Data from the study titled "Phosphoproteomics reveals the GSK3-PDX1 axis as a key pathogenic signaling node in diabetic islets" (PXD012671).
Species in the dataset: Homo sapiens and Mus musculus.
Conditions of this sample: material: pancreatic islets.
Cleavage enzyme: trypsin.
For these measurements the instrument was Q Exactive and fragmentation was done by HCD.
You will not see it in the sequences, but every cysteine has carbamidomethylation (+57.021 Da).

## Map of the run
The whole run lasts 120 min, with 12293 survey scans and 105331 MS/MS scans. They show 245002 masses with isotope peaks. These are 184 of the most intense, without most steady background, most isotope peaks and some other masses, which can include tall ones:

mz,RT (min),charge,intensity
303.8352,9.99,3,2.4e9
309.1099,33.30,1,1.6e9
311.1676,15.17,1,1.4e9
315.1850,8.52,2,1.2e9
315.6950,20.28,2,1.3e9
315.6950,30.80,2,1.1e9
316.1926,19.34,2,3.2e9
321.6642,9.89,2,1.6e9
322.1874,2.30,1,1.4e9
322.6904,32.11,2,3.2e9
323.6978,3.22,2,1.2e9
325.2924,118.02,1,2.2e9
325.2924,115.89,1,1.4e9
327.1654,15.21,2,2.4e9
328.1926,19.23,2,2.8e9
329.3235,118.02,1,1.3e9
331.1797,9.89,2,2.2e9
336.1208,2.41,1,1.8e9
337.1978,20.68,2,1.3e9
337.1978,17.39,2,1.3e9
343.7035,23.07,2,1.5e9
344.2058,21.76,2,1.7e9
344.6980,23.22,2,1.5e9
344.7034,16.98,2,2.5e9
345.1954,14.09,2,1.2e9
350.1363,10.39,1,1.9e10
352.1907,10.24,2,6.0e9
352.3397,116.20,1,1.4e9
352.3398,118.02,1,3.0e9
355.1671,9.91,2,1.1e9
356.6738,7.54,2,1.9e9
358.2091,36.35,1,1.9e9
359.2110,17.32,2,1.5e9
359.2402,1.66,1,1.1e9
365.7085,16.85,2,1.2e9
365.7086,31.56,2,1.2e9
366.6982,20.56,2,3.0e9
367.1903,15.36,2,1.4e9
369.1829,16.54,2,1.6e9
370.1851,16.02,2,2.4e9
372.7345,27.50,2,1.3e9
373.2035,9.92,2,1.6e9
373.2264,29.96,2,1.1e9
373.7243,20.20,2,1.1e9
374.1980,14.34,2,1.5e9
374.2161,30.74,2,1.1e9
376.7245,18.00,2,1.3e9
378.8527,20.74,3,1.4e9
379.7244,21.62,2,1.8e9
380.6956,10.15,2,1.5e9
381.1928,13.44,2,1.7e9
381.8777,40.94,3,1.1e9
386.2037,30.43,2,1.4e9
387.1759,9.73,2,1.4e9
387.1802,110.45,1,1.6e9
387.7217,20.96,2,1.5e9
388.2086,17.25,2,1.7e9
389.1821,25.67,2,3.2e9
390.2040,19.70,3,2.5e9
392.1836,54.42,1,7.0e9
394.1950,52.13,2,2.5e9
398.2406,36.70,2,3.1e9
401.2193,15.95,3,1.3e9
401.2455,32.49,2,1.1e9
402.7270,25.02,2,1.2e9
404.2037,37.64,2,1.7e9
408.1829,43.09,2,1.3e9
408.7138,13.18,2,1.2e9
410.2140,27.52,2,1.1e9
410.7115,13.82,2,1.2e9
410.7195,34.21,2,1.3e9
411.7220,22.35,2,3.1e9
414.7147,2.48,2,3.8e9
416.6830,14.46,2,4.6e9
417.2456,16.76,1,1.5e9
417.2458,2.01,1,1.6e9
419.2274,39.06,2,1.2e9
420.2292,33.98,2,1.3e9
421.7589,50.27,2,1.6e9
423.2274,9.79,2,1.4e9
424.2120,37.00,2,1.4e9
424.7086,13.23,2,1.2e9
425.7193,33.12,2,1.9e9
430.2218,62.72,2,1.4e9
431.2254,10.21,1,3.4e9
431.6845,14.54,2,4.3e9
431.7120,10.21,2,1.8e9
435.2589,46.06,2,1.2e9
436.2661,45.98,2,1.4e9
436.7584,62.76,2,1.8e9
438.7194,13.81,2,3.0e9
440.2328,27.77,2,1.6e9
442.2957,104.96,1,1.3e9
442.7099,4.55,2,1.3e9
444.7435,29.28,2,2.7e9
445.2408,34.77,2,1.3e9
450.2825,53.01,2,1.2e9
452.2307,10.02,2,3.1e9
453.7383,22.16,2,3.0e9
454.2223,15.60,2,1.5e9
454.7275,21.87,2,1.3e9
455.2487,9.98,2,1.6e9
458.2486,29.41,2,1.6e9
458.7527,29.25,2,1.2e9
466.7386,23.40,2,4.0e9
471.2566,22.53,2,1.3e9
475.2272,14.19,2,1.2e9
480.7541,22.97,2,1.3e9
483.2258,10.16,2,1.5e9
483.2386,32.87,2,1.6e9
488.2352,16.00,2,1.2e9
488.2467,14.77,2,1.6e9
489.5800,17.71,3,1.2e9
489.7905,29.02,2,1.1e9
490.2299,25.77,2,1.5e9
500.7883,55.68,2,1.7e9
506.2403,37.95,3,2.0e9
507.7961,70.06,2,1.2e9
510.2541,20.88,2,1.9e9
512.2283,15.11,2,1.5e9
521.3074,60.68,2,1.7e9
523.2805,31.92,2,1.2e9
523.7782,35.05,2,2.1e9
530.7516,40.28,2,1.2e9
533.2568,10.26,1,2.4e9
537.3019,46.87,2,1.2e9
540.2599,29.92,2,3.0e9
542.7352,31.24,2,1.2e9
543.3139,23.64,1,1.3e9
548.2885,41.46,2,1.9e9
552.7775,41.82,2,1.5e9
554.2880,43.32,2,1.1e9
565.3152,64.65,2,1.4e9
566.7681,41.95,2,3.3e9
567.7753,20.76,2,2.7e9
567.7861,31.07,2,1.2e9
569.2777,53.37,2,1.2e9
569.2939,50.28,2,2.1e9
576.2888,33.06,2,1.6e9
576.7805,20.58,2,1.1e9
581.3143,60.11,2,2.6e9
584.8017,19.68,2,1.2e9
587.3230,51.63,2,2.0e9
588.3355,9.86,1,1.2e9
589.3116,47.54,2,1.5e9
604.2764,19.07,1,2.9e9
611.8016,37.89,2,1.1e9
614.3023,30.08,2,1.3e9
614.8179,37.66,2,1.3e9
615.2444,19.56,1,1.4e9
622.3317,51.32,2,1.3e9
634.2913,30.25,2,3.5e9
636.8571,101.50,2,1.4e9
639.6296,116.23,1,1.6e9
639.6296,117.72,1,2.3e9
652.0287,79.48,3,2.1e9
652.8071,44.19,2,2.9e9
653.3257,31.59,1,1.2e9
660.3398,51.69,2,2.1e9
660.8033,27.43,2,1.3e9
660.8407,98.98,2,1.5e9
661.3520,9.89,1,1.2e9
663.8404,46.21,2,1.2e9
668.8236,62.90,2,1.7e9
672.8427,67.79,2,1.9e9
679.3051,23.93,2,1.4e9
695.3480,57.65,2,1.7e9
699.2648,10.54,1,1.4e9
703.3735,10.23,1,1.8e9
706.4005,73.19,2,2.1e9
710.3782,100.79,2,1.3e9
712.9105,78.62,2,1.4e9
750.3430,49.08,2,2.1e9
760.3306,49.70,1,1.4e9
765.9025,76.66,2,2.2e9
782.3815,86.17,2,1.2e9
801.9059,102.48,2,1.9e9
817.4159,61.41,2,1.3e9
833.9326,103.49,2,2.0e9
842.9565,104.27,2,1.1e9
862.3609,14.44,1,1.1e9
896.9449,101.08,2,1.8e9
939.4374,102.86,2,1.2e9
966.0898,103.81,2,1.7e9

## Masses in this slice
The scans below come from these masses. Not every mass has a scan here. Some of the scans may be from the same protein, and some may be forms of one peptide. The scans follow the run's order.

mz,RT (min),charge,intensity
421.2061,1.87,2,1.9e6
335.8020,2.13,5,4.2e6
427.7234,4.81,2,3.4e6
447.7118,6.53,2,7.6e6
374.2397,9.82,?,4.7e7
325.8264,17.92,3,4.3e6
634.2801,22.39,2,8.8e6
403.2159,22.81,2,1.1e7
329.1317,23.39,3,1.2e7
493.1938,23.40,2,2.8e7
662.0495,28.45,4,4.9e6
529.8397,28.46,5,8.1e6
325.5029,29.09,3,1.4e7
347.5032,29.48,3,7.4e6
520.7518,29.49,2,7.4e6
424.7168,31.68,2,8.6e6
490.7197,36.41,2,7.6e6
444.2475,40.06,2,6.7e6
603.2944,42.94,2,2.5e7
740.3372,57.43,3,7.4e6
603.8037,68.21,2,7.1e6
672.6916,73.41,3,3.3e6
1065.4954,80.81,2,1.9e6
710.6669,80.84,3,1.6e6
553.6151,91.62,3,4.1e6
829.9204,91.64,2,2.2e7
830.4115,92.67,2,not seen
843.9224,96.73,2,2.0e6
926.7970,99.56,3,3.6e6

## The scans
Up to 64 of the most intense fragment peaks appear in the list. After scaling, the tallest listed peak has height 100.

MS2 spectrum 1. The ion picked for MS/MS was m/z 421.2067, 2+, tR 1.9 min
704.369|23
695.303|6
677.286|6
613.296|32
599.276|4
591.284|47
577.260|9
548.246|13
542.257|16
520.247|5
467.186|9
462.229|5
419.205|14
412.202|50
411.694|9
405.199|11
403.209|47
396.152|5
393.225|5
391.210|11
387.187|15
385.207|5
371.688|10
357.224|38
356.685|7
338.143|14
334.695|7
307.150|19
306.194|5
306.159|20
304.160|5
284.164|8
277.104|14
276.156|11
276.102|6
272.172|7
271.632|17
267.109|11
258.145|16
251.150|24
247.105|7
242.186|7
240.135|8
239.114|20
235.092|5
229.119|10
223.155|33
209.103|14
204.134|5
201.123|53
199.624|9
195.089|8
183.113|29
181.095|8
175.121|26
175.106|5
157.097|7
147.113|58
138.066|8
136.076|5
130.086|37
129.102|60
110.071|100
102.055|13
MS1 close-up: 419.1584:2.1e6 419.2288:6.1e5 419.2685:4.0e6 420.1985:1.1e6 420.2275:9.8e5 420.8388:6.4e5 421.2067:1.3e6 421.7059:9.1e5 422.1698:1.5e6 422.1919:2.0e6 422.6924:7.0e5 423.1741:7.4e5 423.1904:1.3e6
ID: EVAHEEK
Estimated probability: 99%
Marked peaks: 110.071 = imm. H, 129.102 = y1-18, 147.113 = y1, 201.123 = a2, 412.202 = prec-18^2, 130.086 = y1-17, 613.296 = y5, 239.114 = internal HE-28, 307.150 = y5^2, 271.632 = y4^2, 542.257 = y4, 258.145 = y2-18, 387.187 = y3-18, 209.103 = internal AH, 419.205 = b4-18, 548.246 = b5-18, 102.055 = a1, 276.156 = y2, 267.109 = internal HE, 405.199 = y3, 229.119 = b2, 467.186 = internal AHEE, 356.685 = y6^2, 677.286 = b6-18, 695.303 = b6, 396.152 = internal HEE

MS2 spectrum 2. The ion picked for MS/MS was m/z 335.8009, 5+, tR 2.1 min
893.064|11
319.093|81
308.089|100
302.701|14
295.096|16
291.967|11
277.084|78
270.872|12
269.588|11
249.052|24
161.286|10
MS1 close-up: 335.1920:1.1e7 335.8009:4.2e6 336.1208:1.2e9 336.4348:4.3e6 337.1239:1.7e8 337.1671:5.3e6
ID: no reliable match

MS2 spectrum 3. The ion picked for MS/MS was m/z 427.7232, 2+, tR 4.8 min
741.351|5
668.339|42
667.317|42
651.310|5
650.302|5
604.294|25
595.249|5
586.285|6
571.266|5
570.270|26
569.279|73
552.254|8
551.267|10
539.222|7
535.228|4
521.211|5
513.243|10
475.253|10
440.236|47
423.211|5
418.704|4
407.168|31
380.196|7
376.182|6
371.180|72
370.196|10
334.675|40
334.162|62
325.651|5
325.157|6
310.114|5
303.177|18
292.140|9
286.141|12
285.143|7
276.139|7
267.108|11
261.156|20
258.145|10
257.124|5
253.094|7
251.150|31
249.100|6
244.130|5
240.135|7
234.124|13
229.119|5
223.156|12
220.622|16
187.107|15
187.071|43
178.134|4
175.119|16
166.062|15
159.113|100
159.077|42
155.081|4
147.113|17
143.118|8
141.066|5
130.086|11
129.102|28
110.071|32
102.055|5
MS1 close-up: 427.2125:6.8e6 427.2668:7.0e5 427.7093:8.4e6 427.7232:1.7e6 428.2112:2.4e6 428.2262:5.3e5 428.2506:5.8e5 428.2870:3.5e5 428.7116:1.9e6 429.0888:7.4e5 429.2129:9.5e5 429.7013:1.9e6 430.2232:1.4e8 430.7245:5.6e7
ID: LHEAQEK
Estimated probability: 90%
Marked peaks: 371.180 = y6^2, 110.071 = imm. H, 251.150 = b2, 129.102 = y1-18, 604.294 = y5, 147.113 = y1, 223.156 = a2, 130.086 = y1-17, 258.145 = y2-18, 475.253 = y4, 380.196 = b3, 586.285 = y5-18, 741.351 = y6, 102.055 = imm. E

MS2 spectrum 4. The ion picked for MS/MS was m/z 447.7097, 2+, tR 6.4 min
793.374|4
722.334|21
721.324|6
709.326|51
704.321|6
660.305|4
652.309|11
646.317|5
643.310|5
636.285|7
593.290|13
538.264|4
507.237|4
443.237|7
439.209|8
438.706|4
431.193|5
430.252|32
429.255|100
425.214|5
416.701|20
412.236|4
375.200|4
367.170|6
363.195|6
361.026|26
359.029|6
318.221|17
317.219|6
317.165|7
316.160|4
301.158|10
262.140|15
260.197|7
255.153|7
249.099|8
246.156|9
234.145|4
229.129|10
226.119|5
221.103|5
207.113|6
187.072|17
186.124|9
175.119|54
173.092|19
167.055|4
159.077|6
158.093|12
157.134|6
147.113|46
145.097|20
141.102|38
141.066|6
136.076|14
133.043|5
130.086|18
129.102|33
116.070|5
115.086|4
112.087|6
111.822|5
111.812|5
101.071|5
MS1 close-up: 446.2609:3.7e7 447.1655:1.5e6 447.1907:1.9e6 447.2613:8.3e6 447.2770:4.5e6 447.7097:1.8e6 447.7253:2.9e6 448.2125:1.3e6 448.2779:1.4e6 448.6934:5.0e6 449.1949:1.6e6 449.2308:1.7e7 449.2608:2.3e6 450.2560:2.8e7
ID: TAETETSR
Estimated probability: 90%
Marked peaks: 175.119 = y1, 722.334 = y6, 145.097 = a2, 173.092 = b2, 593.290 = y5, 158.093 = y1-17, 363.195 = y3, 704.321 = y6-18, 112.087 = imm. R-17, 793.374 = y7, 438.706 = prec-18^2

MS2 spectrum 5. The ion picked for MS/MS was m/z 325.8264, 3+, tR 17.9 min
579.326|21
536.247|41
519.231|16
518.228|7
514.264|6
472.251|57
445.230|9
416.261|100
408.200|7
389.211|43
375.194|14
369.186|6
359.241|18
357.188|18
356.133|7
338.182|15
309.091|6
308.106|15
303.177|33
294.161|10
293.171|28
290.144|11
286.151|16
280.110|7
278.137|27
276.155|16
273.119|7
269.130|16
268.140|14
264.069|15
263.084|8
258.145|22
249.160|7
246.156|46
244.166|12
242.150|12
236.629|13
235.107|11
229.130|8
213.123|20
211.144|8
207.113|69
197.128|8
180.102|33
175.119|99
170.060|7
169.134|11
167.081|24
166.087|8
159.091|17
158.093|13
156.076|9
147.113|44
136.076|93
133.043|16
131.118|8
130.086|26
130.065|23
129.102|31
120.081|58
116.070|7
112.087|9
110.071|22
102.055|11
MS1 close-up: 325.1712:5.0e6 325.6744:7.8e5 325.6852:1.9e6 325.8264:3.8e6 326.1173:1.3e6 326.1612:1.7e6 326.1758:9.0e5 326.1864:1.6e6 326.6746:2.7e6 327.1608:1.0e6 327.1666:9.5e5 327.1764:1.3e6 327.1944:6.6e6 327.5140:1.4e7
ID: EREWEAR
Estimated probability: 90%
Marked peaks: 175.119 = y1, 246.156 = y2, 357.188 = y3-18, 159.091 = imm. W, 269.130 = b2-17, 286.151 = b2, 268.140 = b2-18, 375.194 = y3, 158.093 = y1-17, 102.055 = a1, 112.087 = imm. R-17, 229.130 = y2-17

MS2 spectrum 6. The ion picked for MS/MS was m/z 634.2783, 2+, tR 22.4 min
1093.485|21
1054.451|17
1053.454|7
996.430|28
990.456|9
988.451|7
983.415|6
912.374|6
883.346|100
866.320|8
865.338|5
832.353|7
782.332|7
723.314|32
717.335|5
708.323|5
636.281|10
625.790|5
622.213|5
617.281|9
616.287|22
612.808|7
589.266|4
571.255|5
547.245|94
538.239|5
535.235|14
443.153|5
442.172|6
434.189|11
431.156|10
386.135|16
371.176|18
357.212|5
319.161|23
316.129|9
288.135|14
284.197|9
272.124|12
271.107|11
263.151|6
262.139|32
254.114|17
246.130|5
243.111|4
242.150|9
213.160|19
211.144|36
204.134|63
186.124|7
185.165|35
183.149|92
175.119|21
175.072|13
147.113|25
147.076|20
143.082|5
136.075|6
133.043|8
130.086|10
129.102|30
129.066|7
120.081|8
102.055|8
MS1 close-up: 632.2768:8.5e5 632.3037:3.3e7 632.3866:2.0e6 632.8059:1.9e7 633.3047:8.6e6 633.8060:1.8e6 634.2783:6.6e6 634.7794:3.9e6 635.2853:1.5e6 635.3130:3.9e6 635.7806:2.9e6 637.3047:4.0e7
ID: SSPICSTTGDDK
Estimated probability: 99%
Marked peaks: 883.346 = y8, 547.245 = y10^2, 183.149 = internal PI-28, 211.144 = internal PI, 262.139 = y2, 723.314 = y7, 129.102 = y1-18, 996.430 = y9, 147.113 = y1, 1093.485 = y10, 147.076 = a2, 371.176 = internal PIC, 254.114 = b3-18, 535.235 = y5, 175.072 = b2, 272.124 = b3, 434.189 = y4, 636.281 = y6, 130.086 = y1-17, 133.043 = imm. C(cam), 866.320 = y8-17, 442.172 = y8^2, 538.239 = y10-18^2, 865.338 = y8-18

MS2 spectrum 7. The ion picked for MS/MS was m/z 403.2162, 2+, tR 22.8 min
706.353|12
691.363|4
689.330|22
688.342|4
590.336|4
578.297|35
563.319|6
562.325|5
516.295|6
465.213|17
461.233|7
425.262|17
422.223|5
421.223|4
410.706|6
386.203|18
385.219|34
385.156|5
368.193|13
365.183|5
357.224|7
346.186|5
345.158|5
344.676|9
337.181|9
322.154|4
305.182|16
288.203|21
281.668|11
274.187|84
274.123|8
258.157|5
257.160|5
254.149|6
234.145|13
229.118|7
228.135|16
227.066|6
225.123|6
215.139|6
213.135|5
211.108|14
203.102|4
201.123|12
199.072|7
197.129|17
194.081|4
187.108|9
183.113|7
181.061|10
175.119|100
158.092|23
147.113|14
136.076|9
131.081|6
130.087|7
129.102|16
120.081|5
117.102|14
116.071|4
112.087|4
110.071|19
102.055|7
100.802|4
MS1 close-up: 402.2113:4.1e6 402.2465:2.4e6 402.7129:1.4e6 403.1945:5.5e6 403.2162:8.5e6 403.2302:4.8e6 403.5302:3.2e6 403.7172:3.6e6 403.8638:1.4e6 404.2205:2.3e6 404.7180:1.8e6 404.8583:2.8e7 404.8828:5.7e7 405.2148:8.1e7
ID: VQLCASK
Estimated probability: 99%
Marked peaks: 578.297 = y5, 689.330 = y6-17, 465.213 = y4, 228.135 = b2, 129.102 = y1-18, 305.182 = y3, 211.108 = b2-17, 147.113 = y1, 234.145 = y2, 706.353 = y6, 344.676 = y6-18^2, 130.087 = y1-17, 345.158 = internal LCA, 688.342 = y6-18

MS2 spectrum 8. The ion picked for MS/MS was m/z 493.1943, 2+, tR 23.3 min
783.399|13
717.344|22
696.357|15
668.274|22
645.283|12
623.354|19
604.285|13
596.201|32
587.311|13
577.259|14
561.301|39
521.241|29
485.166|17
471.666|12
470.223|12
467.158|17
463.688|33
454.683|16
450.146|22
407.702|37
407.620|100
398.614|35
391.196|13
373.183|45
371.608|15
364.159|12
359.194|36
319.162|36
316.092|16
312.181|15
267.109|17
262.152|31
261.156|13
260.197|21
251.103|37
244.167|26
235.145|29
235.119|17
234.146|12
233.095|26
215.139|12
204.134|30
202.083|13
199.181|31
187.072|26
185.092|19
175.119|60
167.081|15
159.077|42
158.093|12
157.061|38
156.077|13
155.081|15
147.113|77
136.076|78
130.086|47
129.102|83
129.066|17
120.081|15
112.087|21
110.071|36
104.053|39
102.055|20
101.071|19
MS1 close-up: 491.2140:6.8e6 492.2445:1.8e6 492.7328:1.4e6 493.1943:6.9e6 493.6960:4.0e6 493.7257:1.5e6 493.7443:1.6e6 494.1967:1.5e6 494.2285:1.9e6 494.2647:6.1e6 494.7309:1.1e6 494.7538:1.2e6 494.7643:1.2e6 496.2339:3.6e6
ID: DAMM(+15.99)AMN(+0.98)GK
Estimated probability: 95%
Marked peaks: 129.102 = y1-18, 147.113 = y1, 130.086 = y1-17, 159.077 = a2, 104.053 = imm. M, 319.162 = y3, 204.134 = y2, 521.241 = y5, 187.072 = b2, 668.274 = y6

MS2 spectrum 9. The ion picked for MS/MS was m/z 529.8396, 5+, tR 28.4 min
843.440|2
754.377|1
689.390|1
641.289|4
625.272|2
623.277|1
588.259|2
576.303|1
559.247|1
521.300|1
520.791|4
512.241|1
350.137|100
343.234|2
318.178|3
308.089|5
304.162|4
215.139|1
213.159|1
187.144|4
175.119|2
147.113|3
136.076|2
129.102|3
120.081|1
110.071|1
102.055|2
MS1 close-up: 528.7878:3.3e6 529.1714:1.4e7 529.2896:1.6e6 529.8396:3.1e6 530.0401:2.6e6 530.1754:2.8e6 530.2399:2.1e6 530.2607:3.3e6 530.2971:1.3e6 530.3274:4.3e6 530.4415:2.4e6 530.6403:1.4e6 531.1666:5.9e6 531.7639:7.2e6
ID: ERPEELESGGMYHCHSGSKPTEK
Estimated probability: 90%
Marked peaks: 641.289 = b5, 147.113 = y1, 129.102 = y1-18, 136.076 = imm. Y, 588.259 = y16^3, 102.055 = a1, 512.241 = b4, 559.247 = y15^3, 623.277 = b5-18, 754.377 = b6, 110.071 = imm. H, 689.390 = y6

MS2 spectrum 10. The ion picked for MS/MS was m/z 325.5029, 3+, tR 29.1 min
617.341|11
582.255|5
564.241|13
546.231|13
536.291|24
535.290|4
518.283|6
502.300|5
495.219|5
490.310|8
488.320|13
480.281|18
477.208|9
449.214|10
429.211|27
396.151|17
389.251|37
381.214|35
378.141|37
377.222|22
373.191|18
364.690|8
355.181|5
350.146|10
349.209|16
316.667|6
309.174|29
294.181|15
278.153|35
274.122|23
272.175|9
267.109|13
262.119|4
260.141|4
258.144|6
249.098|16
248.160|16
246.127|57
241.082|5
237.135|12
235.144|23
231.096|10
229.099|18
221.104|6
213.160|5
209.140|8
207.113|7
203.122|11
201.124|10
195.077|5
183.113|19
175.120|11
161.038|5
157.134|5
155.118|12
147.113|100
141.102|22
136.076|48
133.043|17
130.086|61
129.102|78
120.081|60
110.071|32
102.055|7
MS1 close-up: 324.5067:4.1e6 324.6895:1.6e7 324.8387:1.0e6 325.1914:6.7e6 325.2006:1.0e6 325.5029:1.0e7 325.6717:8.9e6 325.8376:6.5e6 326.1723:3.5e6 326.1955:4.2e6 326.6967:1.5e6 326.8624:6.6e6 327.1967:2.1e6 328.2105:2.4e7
ID: unknown

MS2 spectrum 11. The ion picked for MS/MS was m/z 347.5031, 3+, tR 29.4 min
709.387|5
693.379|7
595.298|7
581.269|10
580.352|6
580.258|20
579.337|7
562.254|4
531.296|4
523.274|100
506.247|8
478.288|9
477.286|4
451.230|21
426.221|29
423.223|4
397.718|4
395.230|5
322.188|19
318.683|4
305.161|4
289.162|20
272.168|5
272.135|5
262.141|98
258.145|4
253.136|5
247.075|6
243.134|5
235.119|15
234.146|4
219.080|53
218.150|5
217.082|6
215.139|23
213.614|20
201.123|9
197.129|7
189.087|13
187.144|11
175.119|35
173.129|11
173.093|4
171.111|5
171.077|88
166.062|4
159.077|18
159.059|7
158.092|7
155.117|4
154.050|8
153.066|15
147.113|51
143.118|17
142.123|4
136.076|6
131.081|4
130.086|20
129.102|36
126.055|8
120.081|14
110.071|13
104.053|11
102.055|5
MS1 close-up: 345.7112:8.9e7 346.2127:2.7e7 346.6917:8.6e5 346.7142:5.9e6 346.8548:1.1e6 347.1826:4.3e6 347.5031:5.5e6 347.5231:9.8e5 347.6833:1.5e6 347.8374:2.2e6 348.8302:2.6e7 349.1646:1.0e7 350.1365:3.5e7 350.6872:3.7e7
ID: DMTGLPHNR
Estimated probability: 99%
Marked peaks: 523.274 = y4, 262.141 = y4^2, 219.080 = a2, 175.119 = y1, 426.221 = y3, 213.614 = y3^2, 289.162 = y2, 159.077 = internal TG, 143.118 = internal GL-28, 235.119 = internal PH, 110.071 = imm. H, 104.053 = imm. M, 506.247 = y4-17, 158.092 = y1-17, 693.379 = y6, 247.075 = b2, 272.135 = y2-17, 171.111 = internal GL, 131.081 = internal TG-28, 318.683 = y5^2, 397.718 = y7^2

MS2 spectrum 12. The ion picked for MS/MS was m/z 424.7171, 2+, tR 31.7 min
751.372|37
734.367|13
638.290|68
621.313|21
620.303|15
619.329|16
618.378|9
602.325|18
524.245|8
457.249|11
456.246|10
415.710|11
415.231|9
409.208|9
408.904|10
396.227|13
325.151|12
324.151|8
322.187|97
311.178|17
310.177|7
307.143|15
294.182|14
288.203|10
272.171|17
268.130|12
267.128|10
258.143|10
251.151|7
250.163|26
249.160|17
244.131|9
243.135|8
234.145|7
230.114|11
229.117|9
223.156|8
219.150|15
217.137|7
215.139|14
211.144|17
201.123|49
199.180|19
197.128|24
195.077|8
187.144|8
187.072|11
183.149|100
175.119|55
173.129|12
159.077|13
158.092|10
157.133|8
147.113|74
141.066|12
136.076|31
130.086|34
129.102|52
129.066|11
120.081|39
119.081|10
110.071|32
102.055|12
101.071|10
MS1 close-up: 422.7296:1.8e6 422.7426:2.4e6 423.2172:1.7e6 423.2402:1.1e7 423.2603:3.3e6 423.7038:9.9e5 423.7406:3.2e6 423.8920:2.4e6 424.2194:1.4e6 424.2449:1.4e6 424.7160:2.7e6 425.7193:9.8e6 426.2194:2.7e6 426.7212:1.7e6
ID: PINSDFR
Estimated probability: 95%
Marked peaks: 183.149 = a2, 322.187 = y2, 638.290 = y5, 175.119 = y1, 120.081 = imm. F, 751.372 = y6, 211.144 = b2, 415.710 = prec-18^2, 158.092 = y1-17, 524.245 = y4

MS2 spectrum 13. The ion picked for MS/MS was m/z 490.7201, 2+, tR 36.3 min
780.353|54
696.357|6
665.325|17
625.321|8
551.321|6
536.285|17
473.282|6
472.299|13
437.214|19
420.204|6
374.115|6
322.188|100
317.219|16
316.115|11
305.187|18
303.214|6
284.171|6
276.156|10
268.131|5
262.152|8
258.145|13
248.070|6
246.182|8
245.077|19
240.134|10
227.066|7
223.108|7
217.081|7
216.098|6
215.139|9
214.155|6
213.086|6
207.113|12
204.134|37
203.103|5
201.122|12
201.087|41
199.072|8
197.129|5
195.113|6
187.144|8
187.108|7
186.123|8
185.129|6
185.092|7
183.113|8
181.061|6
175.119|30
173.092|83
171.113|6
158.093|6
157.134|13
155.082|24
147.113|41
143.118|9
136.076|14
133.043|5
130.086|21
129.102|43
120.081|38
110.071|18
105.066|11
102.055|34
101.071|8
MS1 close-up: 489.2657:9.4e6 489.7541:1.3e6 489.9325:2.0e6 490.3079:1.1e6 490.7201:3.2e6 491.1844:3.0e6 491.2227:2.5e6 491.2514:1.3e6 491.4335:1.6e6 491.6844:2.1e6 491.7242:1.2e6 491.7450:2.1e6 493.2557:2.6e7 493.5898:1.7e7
ID: AEDEVDFR
Estimated probability: 99%
Marked peaks: 322.188 = y2, 173.092 = a2, 780.353 = y6, 201.087 = b2, 120.081 = imm. F, 102.055 = imm. E, 175.119 = y1, 245.077 = internal ED, 437.214 = y3, 665.325 = y5, 536.285 = y4, 316.115 = b3, 217.081 = internal ED-28, 227.066 = internal ED-18, 158.093 = y1-17

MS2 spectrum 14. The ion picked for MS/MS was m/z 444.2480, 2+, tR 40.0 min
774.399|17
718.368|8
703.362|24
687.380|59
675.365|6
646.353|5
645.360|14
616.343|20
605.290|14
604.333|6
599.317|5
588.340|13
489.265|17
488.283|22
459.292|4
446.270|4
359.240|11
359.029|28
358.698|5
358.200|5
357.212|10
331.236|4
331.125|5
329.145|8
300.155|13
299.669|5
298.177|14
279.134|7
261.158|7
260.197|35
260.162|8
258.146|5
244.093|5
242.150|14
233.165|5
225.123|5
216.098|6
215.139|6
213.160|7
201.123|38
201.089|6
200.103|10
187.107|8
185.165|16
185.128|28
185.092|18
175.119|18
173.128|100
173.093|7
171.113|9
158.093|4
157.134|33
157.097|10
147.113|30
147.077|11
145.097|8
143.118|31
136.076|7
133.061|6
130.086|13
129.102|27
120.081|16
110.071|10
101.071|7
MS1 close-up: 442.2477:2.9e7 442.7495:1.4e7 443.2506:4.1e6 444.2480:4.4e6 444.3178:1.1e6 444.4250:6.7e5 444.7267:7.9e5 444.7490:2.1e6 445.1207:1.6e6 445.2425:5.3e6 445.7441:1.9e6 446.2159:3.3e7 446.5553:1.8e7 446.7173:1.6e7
ID: LADVGGDLK
Estimated probability: 90%
Marked peaks: 260.197 = y2, 157.134 = a2, 147.113 = y1, 185.128 = b2, 129.102 = y1-18, 703.362 = y7, 489.265 = y5, 774.399 = y8, 300.155 = b3, 130.086 = y1-17, 588.340 = y6, 357.212 = y3-18, 329.145 = internal DVGG, 358.200 = y3-17

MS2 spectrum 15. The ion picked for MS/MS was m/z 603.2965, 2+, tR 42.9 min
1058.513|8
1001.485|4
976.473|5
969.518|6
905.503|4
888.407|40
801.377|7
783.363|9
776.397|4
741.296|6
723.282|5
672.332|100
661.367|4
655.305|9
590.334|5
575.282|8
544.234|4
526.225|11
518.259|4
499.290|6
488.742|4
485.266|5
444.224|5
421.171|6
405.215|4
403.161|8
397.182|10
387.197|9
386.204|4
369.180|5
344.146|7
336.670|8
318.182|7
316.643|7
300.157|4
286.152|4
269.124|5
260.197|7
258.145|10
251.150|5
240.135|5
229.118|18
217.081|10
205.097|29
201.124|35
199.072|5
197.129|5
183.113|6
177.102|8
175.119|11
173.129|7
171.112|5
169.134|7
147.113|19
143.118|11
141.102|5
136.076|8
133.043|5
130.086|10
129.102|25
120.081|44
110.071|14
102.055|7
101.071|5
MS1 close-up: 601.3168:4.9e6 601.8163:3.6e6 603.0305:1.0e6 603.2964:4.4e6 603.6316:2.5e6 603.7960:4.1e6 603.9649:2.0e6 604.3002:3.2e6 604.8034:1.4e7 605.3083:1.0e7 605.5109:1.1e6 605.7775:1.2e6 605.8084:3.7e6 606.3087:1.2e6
ID: FGISEPGNQEK
Estimated probability: 99%
Marked peaks: 672.332 = y6, 120.081 = imm. F, 888.407 = y8, 201.124 = internal IS, 205.097 = b2, 129.102 = y1-18, 147.113 = y1, 143.118 = internal GI-28, 526.225 = internal PGNQE, 258.145 = y2-18, 217.081 = internal SE, 397.182 = internal PGNQ, 130.086 = y1-17, 783.363 = y7-18, 655.305 = y6-17, 1058.513 = y10, 177.102 = a2, 336.670 = y6^2, 575.282 = y5, 801.377 = y7, 318.182 = b3, 102.055 = imm. E, 173.129 = internal IS-28, 183.113 = internal IS-18, 199.072 = internal SE-18, 101.071 = imm. Q, 171.112 = internal GI, 269.124 = internal PGN, 518.259 = y4, 1001.485 = y9, 386.204 = y3-18, 405.215 = b4

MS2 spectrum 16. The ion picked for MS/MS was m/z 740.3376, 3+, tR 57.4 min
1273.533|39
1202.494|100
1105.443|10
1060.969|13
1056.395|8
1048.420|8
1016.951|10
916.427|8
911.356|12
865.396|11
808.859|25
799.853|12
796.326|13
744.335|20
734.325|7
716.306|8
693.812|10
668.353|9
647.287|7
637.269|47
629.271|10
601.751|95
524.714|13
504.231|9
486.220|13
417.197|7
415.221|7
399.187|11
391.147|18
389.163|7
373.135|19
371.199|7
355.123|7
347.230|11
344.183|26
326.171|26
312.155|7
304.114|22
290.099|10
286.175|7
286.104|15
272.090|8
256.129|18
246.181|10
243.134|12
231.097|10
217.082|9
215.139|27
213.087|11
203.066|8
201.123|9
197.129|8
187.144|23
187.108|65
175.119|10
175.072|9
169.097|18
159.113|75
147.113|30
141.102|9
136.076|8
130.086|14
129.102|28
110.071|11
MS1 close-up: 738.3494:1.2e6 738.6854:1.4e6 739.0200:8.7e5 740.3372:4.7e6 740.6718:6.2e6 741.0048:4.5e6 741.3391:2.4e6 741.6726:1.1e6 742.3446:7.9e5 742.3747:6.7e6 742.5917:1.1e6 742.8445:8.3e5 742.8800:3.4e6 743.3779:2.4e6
ID: VSSDTLETIAPGHDCCETVK
Estimated probability: 99%
Marked peaks: 1202.494 = y10, 601.751 = y10^2, 159.113 = a2, 187.108 = b2, 637.269 = y11^2, 1273.533 = y11, 147.113 = y1, 129.102 = y1-18, 215.139 = internal TL, 326.171 = internal TLE-18, 344.183 = internal TLE, 808.859 = y14^2, 187.144 = internal TL-28, 304.114 = internal SDT, 744.335 = y13^2, 169.097 = b2-18, 391.147 = internal SSDT, 256.129 = b3-18, 286.104 = internal SDT-18, 130.086 = y1-17, 796.326 = y6, 524.714 = y8^2, 911.356 = y7, 243.134 = internal LE, 799.853 = y14-18^2, 865.396 = y15^2, 110.071 = imm. H, 347.230 = y3, 213.087 = internal ET-18, 231.097 = internal ET, 1105.443 = y9, 246.181 = y2, 693.812 = y12^2, 290.099 = internal SSD, 1016.951 = y18^2, 175.072 = internal SS, 201.123 = internal TV, 217.082 = internal DT, 1048.420 = y8, 272.090 = internal SSD-18, 203.066 = internal SD, 197.129 = internal TL-18, 415.221 = internal ETIA, 417.197 = internal SDTL, 389.163 = b4, 286.175 = internal TIA

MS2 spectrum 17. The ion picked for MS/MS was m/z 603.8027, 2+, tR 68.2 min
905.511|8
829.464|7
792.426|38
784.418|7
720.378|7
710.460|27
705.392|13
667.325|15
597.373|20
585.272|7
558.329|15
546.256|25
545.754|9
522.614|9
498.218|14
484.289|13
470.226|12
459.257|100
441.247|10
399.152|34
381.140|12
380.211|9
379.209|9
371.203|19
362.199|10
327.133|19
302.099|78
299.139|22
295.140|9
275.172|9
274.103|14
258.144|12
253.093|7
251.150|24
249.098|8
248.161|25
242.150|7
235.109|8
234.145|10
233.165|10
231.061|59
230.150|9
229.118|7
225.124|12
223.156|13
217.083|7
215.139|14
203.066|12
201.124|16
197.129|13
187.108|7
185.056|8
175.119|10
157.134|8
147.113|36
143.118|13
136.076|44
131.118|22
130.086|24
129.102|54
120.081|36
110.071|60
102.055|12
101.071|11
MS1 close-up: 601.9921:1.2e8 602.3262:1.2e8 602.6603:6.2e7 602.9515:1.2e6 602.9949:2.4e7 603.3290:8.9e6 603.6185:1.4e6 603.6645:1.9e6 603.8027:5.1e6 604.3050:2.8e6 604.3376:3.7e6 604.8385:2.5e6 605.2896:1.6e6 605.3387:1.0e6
ID: DDALSFVPSQK
Estimated probability: 99%
Marked peaks: 459.257 = y4, 302.099 = b3, 231.061 = b2, 129.102 = y1-18, 792.426 = y7, 147.113 = y1, 120.081 = imm. F, 130.086 = y1-17, 558.329 = y5, 274.103 = a3, 705.392 = y6, 258.144 = y2-17, 203.066 = a2, 101.071 = imm. Q, 441.247 = y4-18, 275.172 = y2, 905.511 = y8

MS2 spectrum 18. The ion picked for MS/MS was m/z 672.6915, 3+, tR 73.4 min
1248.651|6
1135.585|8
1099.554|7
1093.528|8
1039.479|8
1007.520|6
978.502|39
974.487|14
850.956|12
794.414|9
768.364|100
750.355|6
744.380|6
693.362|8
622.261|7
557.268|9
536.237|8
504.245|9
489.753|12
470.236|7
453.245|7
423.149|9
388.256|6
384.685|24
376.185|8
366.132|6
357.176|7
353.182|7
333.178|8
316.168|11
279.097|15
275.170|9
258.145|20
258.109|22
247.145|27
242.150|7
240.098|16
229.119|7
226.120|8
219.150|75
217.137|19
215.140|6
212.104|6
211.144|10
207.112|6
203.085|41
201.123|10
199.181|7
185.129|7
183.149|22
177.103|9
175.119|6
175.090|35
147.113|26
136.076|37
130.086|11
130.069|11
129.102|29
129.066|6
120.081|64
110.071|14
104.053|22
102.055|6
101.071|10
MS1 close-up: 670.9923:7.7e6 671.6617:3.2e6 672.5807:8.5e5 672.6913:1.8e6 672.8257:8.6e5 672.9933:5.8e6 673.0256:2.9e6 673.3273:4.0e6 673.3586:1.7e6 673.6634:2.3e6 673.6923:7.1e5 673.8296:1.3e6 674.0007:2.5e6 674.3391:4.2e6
ID: MAIITTHLQYQQEAIQK
Estimated probability: 99%
Marked peaks: 203.085 = b2, 136.076 = imm. Y, 175.090 = a2, 129.102 = y1-18, 147.113 = y1, 104.053 = imm. M, 258.145 = y2-17, 110.071 = imm. H, 850.956 = y14^2, 130.086 = y1-17, 316.168 = b3, 101.071 = imm. Q, 794.414 = y13^2, 275.170 = y2, 1135.585 = y9, 693.362 = y11^2, 453.245 = internal ITTH, 1007.520 = y8, 102.055 = imm. E, 1248.651 = y10, 388.256 = y3

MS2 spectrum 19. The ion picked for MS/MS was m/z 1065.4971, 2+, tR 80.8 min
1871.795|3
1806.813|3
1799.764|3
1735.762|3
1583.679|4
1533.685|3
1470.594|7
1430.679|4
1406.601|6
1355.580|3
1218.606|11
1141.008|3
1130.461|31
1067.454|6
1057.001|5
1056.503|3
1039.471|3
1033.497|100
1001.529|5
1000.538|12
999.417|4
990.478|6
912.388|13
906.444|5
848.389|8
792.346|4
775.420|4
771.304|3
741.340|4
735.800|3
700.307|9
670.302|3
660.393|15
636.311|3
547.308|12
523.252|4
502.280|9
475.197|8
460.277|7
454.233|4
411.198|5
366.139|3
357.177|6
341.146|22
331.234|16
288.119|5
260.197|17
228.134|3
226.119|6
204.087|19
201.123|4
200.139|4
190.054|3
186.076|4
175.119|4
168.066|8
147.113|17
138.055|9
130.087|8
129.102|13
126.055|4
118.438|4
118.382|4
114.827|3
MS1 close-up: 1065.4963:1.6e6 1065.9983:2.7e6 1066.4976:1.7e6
ID: (+42.01)-M(+15.99)ERPQPDSMPQDLSEALK
Estimated probability: 99%
Marked peaks: 1033.497 = prec-64^2, 1130.461 = b9, 341.146 = internal QPD, 147.113 = y1, 260.197 = y2, 331.234 = y3, 660.393 = y6, 912.388 = b7, 129.102 = y1-18, 1000.538 = y9, 547.308 = y5, 1218.606 = y11, 700.307 = b5, 475.197 = b3, 130.087 = y1-17, 848.389 = b7-64, 1470.594 = b12, 460.277 = y4, 1406.601 = b12-64, 226.119 = internal PQ, 357.177 = internal QDL, 411.198 = b3-64, 288.119 = internal SEA, 1057.001 = prec-18^2 M+1, 906.444 = y16^2, 454.233 = internal PQDL, 999.417 = b8, 792.346 = b13^2, 775.420 = y7, 1583.679 = b13, 1430.679 = y13, 201.123 = internal LS, 190.054 = b1, 636.311 = b5-64, 1056.503 = prec-18^2, 1735.762 = b15-64, 1355.580 = b11, 670.302 = internal PQDLSE, 735.800 = b12^2, 1799.764 = b15

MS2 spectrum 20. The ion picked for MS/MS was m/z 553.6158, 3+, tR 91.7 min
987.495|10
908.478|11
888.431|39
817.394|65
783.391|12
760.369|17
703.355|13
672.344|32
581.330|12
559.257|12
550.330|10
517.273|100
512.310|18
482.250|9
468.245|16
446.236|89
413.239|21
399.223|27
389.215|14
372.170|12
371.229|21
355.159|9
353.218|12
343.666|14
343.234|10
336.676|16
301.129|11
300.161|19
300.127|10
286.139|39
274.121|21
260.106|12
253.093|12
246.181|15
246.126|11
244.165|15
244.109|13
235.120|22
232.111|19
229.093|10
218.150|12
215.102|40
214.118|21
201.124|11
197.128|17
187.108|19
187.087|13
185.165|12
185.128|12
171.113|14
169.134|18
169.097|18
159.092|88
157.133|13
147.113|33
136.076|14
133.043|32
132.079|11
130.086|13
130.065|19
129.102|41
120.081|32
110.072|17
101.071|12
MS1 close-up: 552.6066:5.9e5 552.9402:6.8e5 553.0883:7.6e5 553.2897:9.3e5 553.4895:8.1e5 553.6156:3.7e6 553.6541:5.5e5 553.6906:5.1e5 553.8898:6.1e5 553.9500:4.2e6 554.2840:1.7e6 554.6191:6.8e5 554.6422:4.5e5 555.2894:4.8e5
ID: VDAILCVAGGWAGGNAK
Estimated probability: 99%
Marked peaks: 517.273 = y6, 446.236 = y5, 159.092 = imm. W, 817.394 = y9, 129.102 = y1-18, 215.102 = b2, 888.431 = y10, 286.139 = b3, 147.113 = y1, 672.344 = b6, 133.043 = imm. C(cam), 399.223 = b4, 274.121 = internal LC, 371.229 = a4, 413.239 = internal DAIL, 232.111 = internal CV-28, 187.108 = a2, 512.310 = b5, 760.369 = y8, 171.113 = internal VA, 343.666 = y7-17^2, 389.215 = y4, 703.355 = y7, 157.133 = internal AI-28, 244.109 = internal GW, 130.086 = y1-17, 260.106 = internal CV, 218.150 = y2, 185.128 = internal AI, 246.126 = internal LC-28, 301.129 = internal GGW, 201.124 = y2-17, 987.495 = y11, 300.127 = internal AGGN, 229.093 = internal GGN, 482.250 = y15^3

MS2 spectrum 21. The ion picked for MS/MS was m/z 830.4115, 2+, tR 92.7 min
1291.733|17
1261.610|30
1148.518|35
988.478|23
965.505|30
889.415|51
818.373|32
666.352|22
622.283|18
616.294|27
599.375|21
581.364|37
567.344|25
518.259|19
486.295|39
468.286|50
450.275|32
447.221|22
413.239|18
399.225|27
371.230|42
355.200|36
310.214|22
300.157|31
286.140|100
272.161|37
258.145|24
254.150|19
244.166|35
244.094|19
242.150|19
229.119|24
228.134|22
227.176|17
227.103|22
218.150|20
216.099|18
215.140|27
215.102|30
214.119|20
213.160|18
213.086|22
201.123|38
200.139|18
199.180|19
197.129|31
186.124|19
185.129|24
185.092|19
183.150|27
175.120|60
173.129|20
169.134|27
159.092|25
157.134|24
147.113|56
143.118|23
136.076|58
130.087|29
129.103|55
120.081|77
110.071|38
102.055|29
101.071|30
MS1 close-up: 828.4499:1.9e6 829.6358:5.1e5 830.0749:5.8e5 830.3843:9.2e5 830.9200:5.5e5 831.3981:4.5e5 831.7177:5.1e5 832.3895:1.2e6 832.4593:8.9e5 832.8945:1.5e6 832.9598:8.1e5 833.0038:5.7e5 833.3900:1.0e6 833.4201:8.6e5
Relative to scan 20, this peptide measures about 0.98 Da heavier. Recurring here: that scan's b2, b3, b4, y1 and y2. Moved by the same mass: that scan's y5 to 447.221, y6 to 518.259, y9 to 818.373, y10 to 889.415, y11 to 988.478.
ID: VDAILCVAGGWAGGN(+0.98)AK
Estimated probability: 98%
Marked peaks: 286.140 = b3, 147.113 = y1, 129.103 = y1-18, 889.415 = y10, 371.230 = a4, 201.123 = y2-17, 1148.518 = y12, 818.373 = y9, 300.157 = internal DAI, 215.102 = b2, 1261.610 = y13, 130.087 = y1-17, 399.225 = b4, 159.092 = imm. W, 258.145 = a3, 988.478 = y11, 228.134 = internal VAG, 447.221 = y5, 218.150 = y2, 518.259 = y6, 244.094 = internal GN(+0.98)A, 413.239 = internal DAIL, 200.139 = y2-18

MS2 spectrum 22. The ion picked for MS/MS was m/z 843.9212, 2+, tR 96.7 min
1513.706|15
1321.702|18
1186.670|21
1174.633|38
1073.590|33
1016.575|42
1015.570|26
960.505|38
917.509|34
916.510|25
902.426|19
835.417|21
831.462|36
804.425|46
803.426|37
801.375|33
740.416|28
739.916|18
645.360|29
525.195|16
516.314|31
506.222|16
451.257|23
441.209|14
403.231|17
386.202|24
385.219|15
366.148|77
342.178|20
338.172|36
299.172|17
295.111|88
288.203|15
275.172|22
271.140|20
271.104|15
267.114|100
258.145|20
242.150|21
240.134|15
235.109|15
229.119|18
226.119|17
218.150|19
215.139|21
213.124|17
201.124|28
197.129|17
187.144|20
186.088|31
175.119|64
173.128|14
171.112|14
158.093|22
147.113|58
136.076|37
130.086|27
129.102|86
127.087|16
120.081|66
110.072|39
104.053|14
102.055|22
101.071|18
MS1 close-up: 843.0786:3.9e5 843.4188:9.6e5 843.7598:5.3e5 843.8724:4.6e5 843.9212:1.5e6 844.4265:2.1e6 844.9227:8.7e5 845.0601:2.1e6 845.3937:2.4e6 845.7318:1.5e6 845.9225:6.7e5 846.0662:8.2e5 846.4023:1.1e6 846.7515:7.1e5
ID: MYAFTLESVELQQK
Estimated probability: 99%
Marked peaks: 267.114 = a2, 295.111 = b2, 129.102 = y1-18, 366.148 = b3, 120.081 = imm. F, 147.113 = y1, 960.505 = y8, 1174.633 = y10, 136.076 = imm. Y, 831.462 = y7, 1073.590 = y9, 516.314 = y4, 645.360 = y5, 201.124 = internal VE-28, 130.086 = y1-17, 386.202 = y3-17, 275.172 = y2, 102.055 = imm. E, 215.139 = internal TL, 835.417 = prec-17^2, 242.150 = internal LQ, 258.145 = y2-17, 187.144 = internal TL-28, 229.119 = internal VE, 1321.702 = y11, 101.071 = imm. Q, 197.129 = internal TL-18, 403.231 = y3, 385.219 = y3-18, 235.109 = internal YA, 104.053 = imm. M

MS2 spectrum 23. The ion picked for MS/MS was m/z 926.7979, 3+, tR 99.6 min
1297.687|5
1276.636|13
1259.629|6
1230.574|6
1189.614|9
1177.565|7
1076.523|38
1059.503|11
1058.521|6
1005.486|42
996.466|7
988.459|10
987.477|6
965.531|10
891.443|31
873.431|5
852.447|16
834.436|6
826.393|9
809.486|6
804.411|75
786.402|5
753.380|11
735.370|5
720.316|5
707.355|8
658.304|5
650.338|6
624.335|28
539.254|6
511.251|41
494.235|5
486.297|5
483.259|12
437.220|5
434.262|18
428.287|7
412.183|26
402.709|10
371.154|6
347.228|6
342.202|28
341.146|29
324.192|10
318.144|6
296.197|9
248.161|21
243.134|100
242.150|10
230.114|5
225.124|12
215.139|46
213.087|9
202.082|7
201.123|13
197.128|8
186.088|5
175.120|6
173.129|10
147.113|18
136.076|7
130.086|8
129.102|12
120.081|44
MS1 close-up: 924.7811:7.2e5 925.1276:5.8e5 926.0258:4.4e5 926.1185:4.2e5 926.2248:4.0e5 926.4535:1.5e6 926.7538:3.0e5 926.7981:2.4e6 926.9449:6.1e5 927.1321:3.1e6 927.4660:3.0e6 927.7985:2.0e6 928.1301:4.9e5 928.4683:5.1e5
ID: ELVPDQAVISDSTFSLANSPGSESVTK
Estimated probability: 99%
Marked peaks: 243.134 = b2, 804.411 = y8, 215.139 = a2, 120.081 = imm. F, 1005.486 = y10, 511.251 = internal PDQAV, 1076.523 = y11, 891.443 = y9, 341.146 = internal PDQ, 342.202 = b3, 624.335 = internal PDQAVI, 412.183 = internal PDQA, 248.161 = y2, 434.262 = y4, 147.113 = y1, 852.447 = b8, 201.123 = internal IS, 1276.636 = y13, 225.124 = b2-18, 129.102 = y1-18, 1059.503 = y11-17, 753.380 = b7, 402.709 = y8^2, 988.459 = y10-17, 324.192 = b3-18, 173.129 = internal IS-28, 965.531 = b9, 213.087 = internal PD, 1189.614 = y12, 707.355 = y7, 197.128 = internal VP, 130.086 = y1-17, 202.082 = internal NS, 371.154 = internal PGSE, 347.228 = y3, 834.436 = b8-18, 650.338 = y6, 1058.521 = y11-18, 987.477 = y10-18, 735.370 = b7-18, 873.431 = y9-18, 437.220 = y9-18^2, 186.088 = internal AN, 786.402 = y8-18

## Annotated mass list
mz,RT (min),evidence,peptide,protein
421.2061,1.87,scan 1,EVAHEEK,AKAP13
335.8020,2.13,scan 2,unassigned,-
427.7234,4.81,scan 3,LHEAQEK,SPECC1L
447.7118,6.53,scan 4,TAETETSR,AKAP13
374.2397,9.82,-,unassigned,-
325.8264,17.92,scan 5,EREWEAR,AKAP13
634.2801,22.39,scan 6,SSPICSTTGDDK,AKAP13
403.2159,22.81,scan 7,VQLCASK,AKAP13
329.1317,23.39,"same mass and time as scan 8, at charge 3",DAMM(+15.99)AMN(+0.98)GK,CIRBP
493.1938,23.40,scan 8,DAMM(+15.99)AMN(+0.98)GK,CIRBP
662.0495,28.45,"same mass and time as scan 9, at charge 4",ERPEELESGGMYHCHSGSKPTEK,SLC30A8
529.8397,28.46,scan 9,ERPEELESGGMYHCHSGSKPTEK,SLC30A8
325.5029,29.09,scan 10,unassigned,-
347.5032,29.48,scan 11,DMTGLPHNR,AGFG1
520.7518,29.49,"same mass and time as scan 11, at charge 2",DMTGLPHNR,AGFG1
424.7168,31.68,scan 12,PINSDFR,RANBP2
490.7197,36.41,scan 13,AEDEVDFR,AKAP13
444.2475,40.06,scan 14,LADVGGDLK,SYNRG
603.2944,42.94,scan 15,FGISEPGNQEK,RANBP2 (or a close relative)
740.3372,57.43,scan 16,VSSDTLETIAPGHDCCETVK,AKAP13
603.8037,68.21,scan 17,DDALSFVPSQK,AKAP13
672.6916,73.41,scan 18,MAIITTHLQYQQEAIQK,BORCS7
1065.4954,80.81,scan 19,(+42.01)-M(+15.99)ERPQPDSMPQDLSEALK,HMOX1
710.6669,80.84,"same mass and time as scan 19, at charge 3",(+42.01)-M(+15.99)ERPQPDSMPQDLSEALK,HMOX1
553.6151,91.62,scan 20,VDAILCVAGGWAGGNAK,QDPR
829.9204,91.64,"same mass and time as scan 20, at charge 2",VDAILCVAGGWAGGNAK,QDPR
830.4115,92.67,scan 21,VDAILCVAGGWAGGN(+0.98)AK,QDPR
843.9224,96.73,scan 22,MYAFTLESVELQQK,SLC30A8
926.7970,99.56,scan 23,ELVPDQAVISDSTFSLANSPGSESVTK,AKAP13

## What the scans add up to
- Scans 1, 4, 5, 6, 7, 13, 16, 17 and 23: 9 peptides of A-kinase anchor protein 13 (AKAP13, Q12802). These scans cover residues 50-76, 565-572, 649-660, 772-809, 1353-1360, 2290-2296 and 2602-2608 of its 2813 residues.
- Scans 9 and 22: 2 peptides of Proton-coupled zinc antiporter SLC30A8 (SLC30A8, Q8IWU4). These scans cover residues 17-30 and 40-62 of its 369 residues.
- Scans 12 and 15: 2 peptides of E3 SUMO-protein ligase RanBP2 (RANBP2, P49792). These scans cover residues 1467-1473 and 1900-1910 of its 3224 residues. 1 of the peptides could also come from a close relative.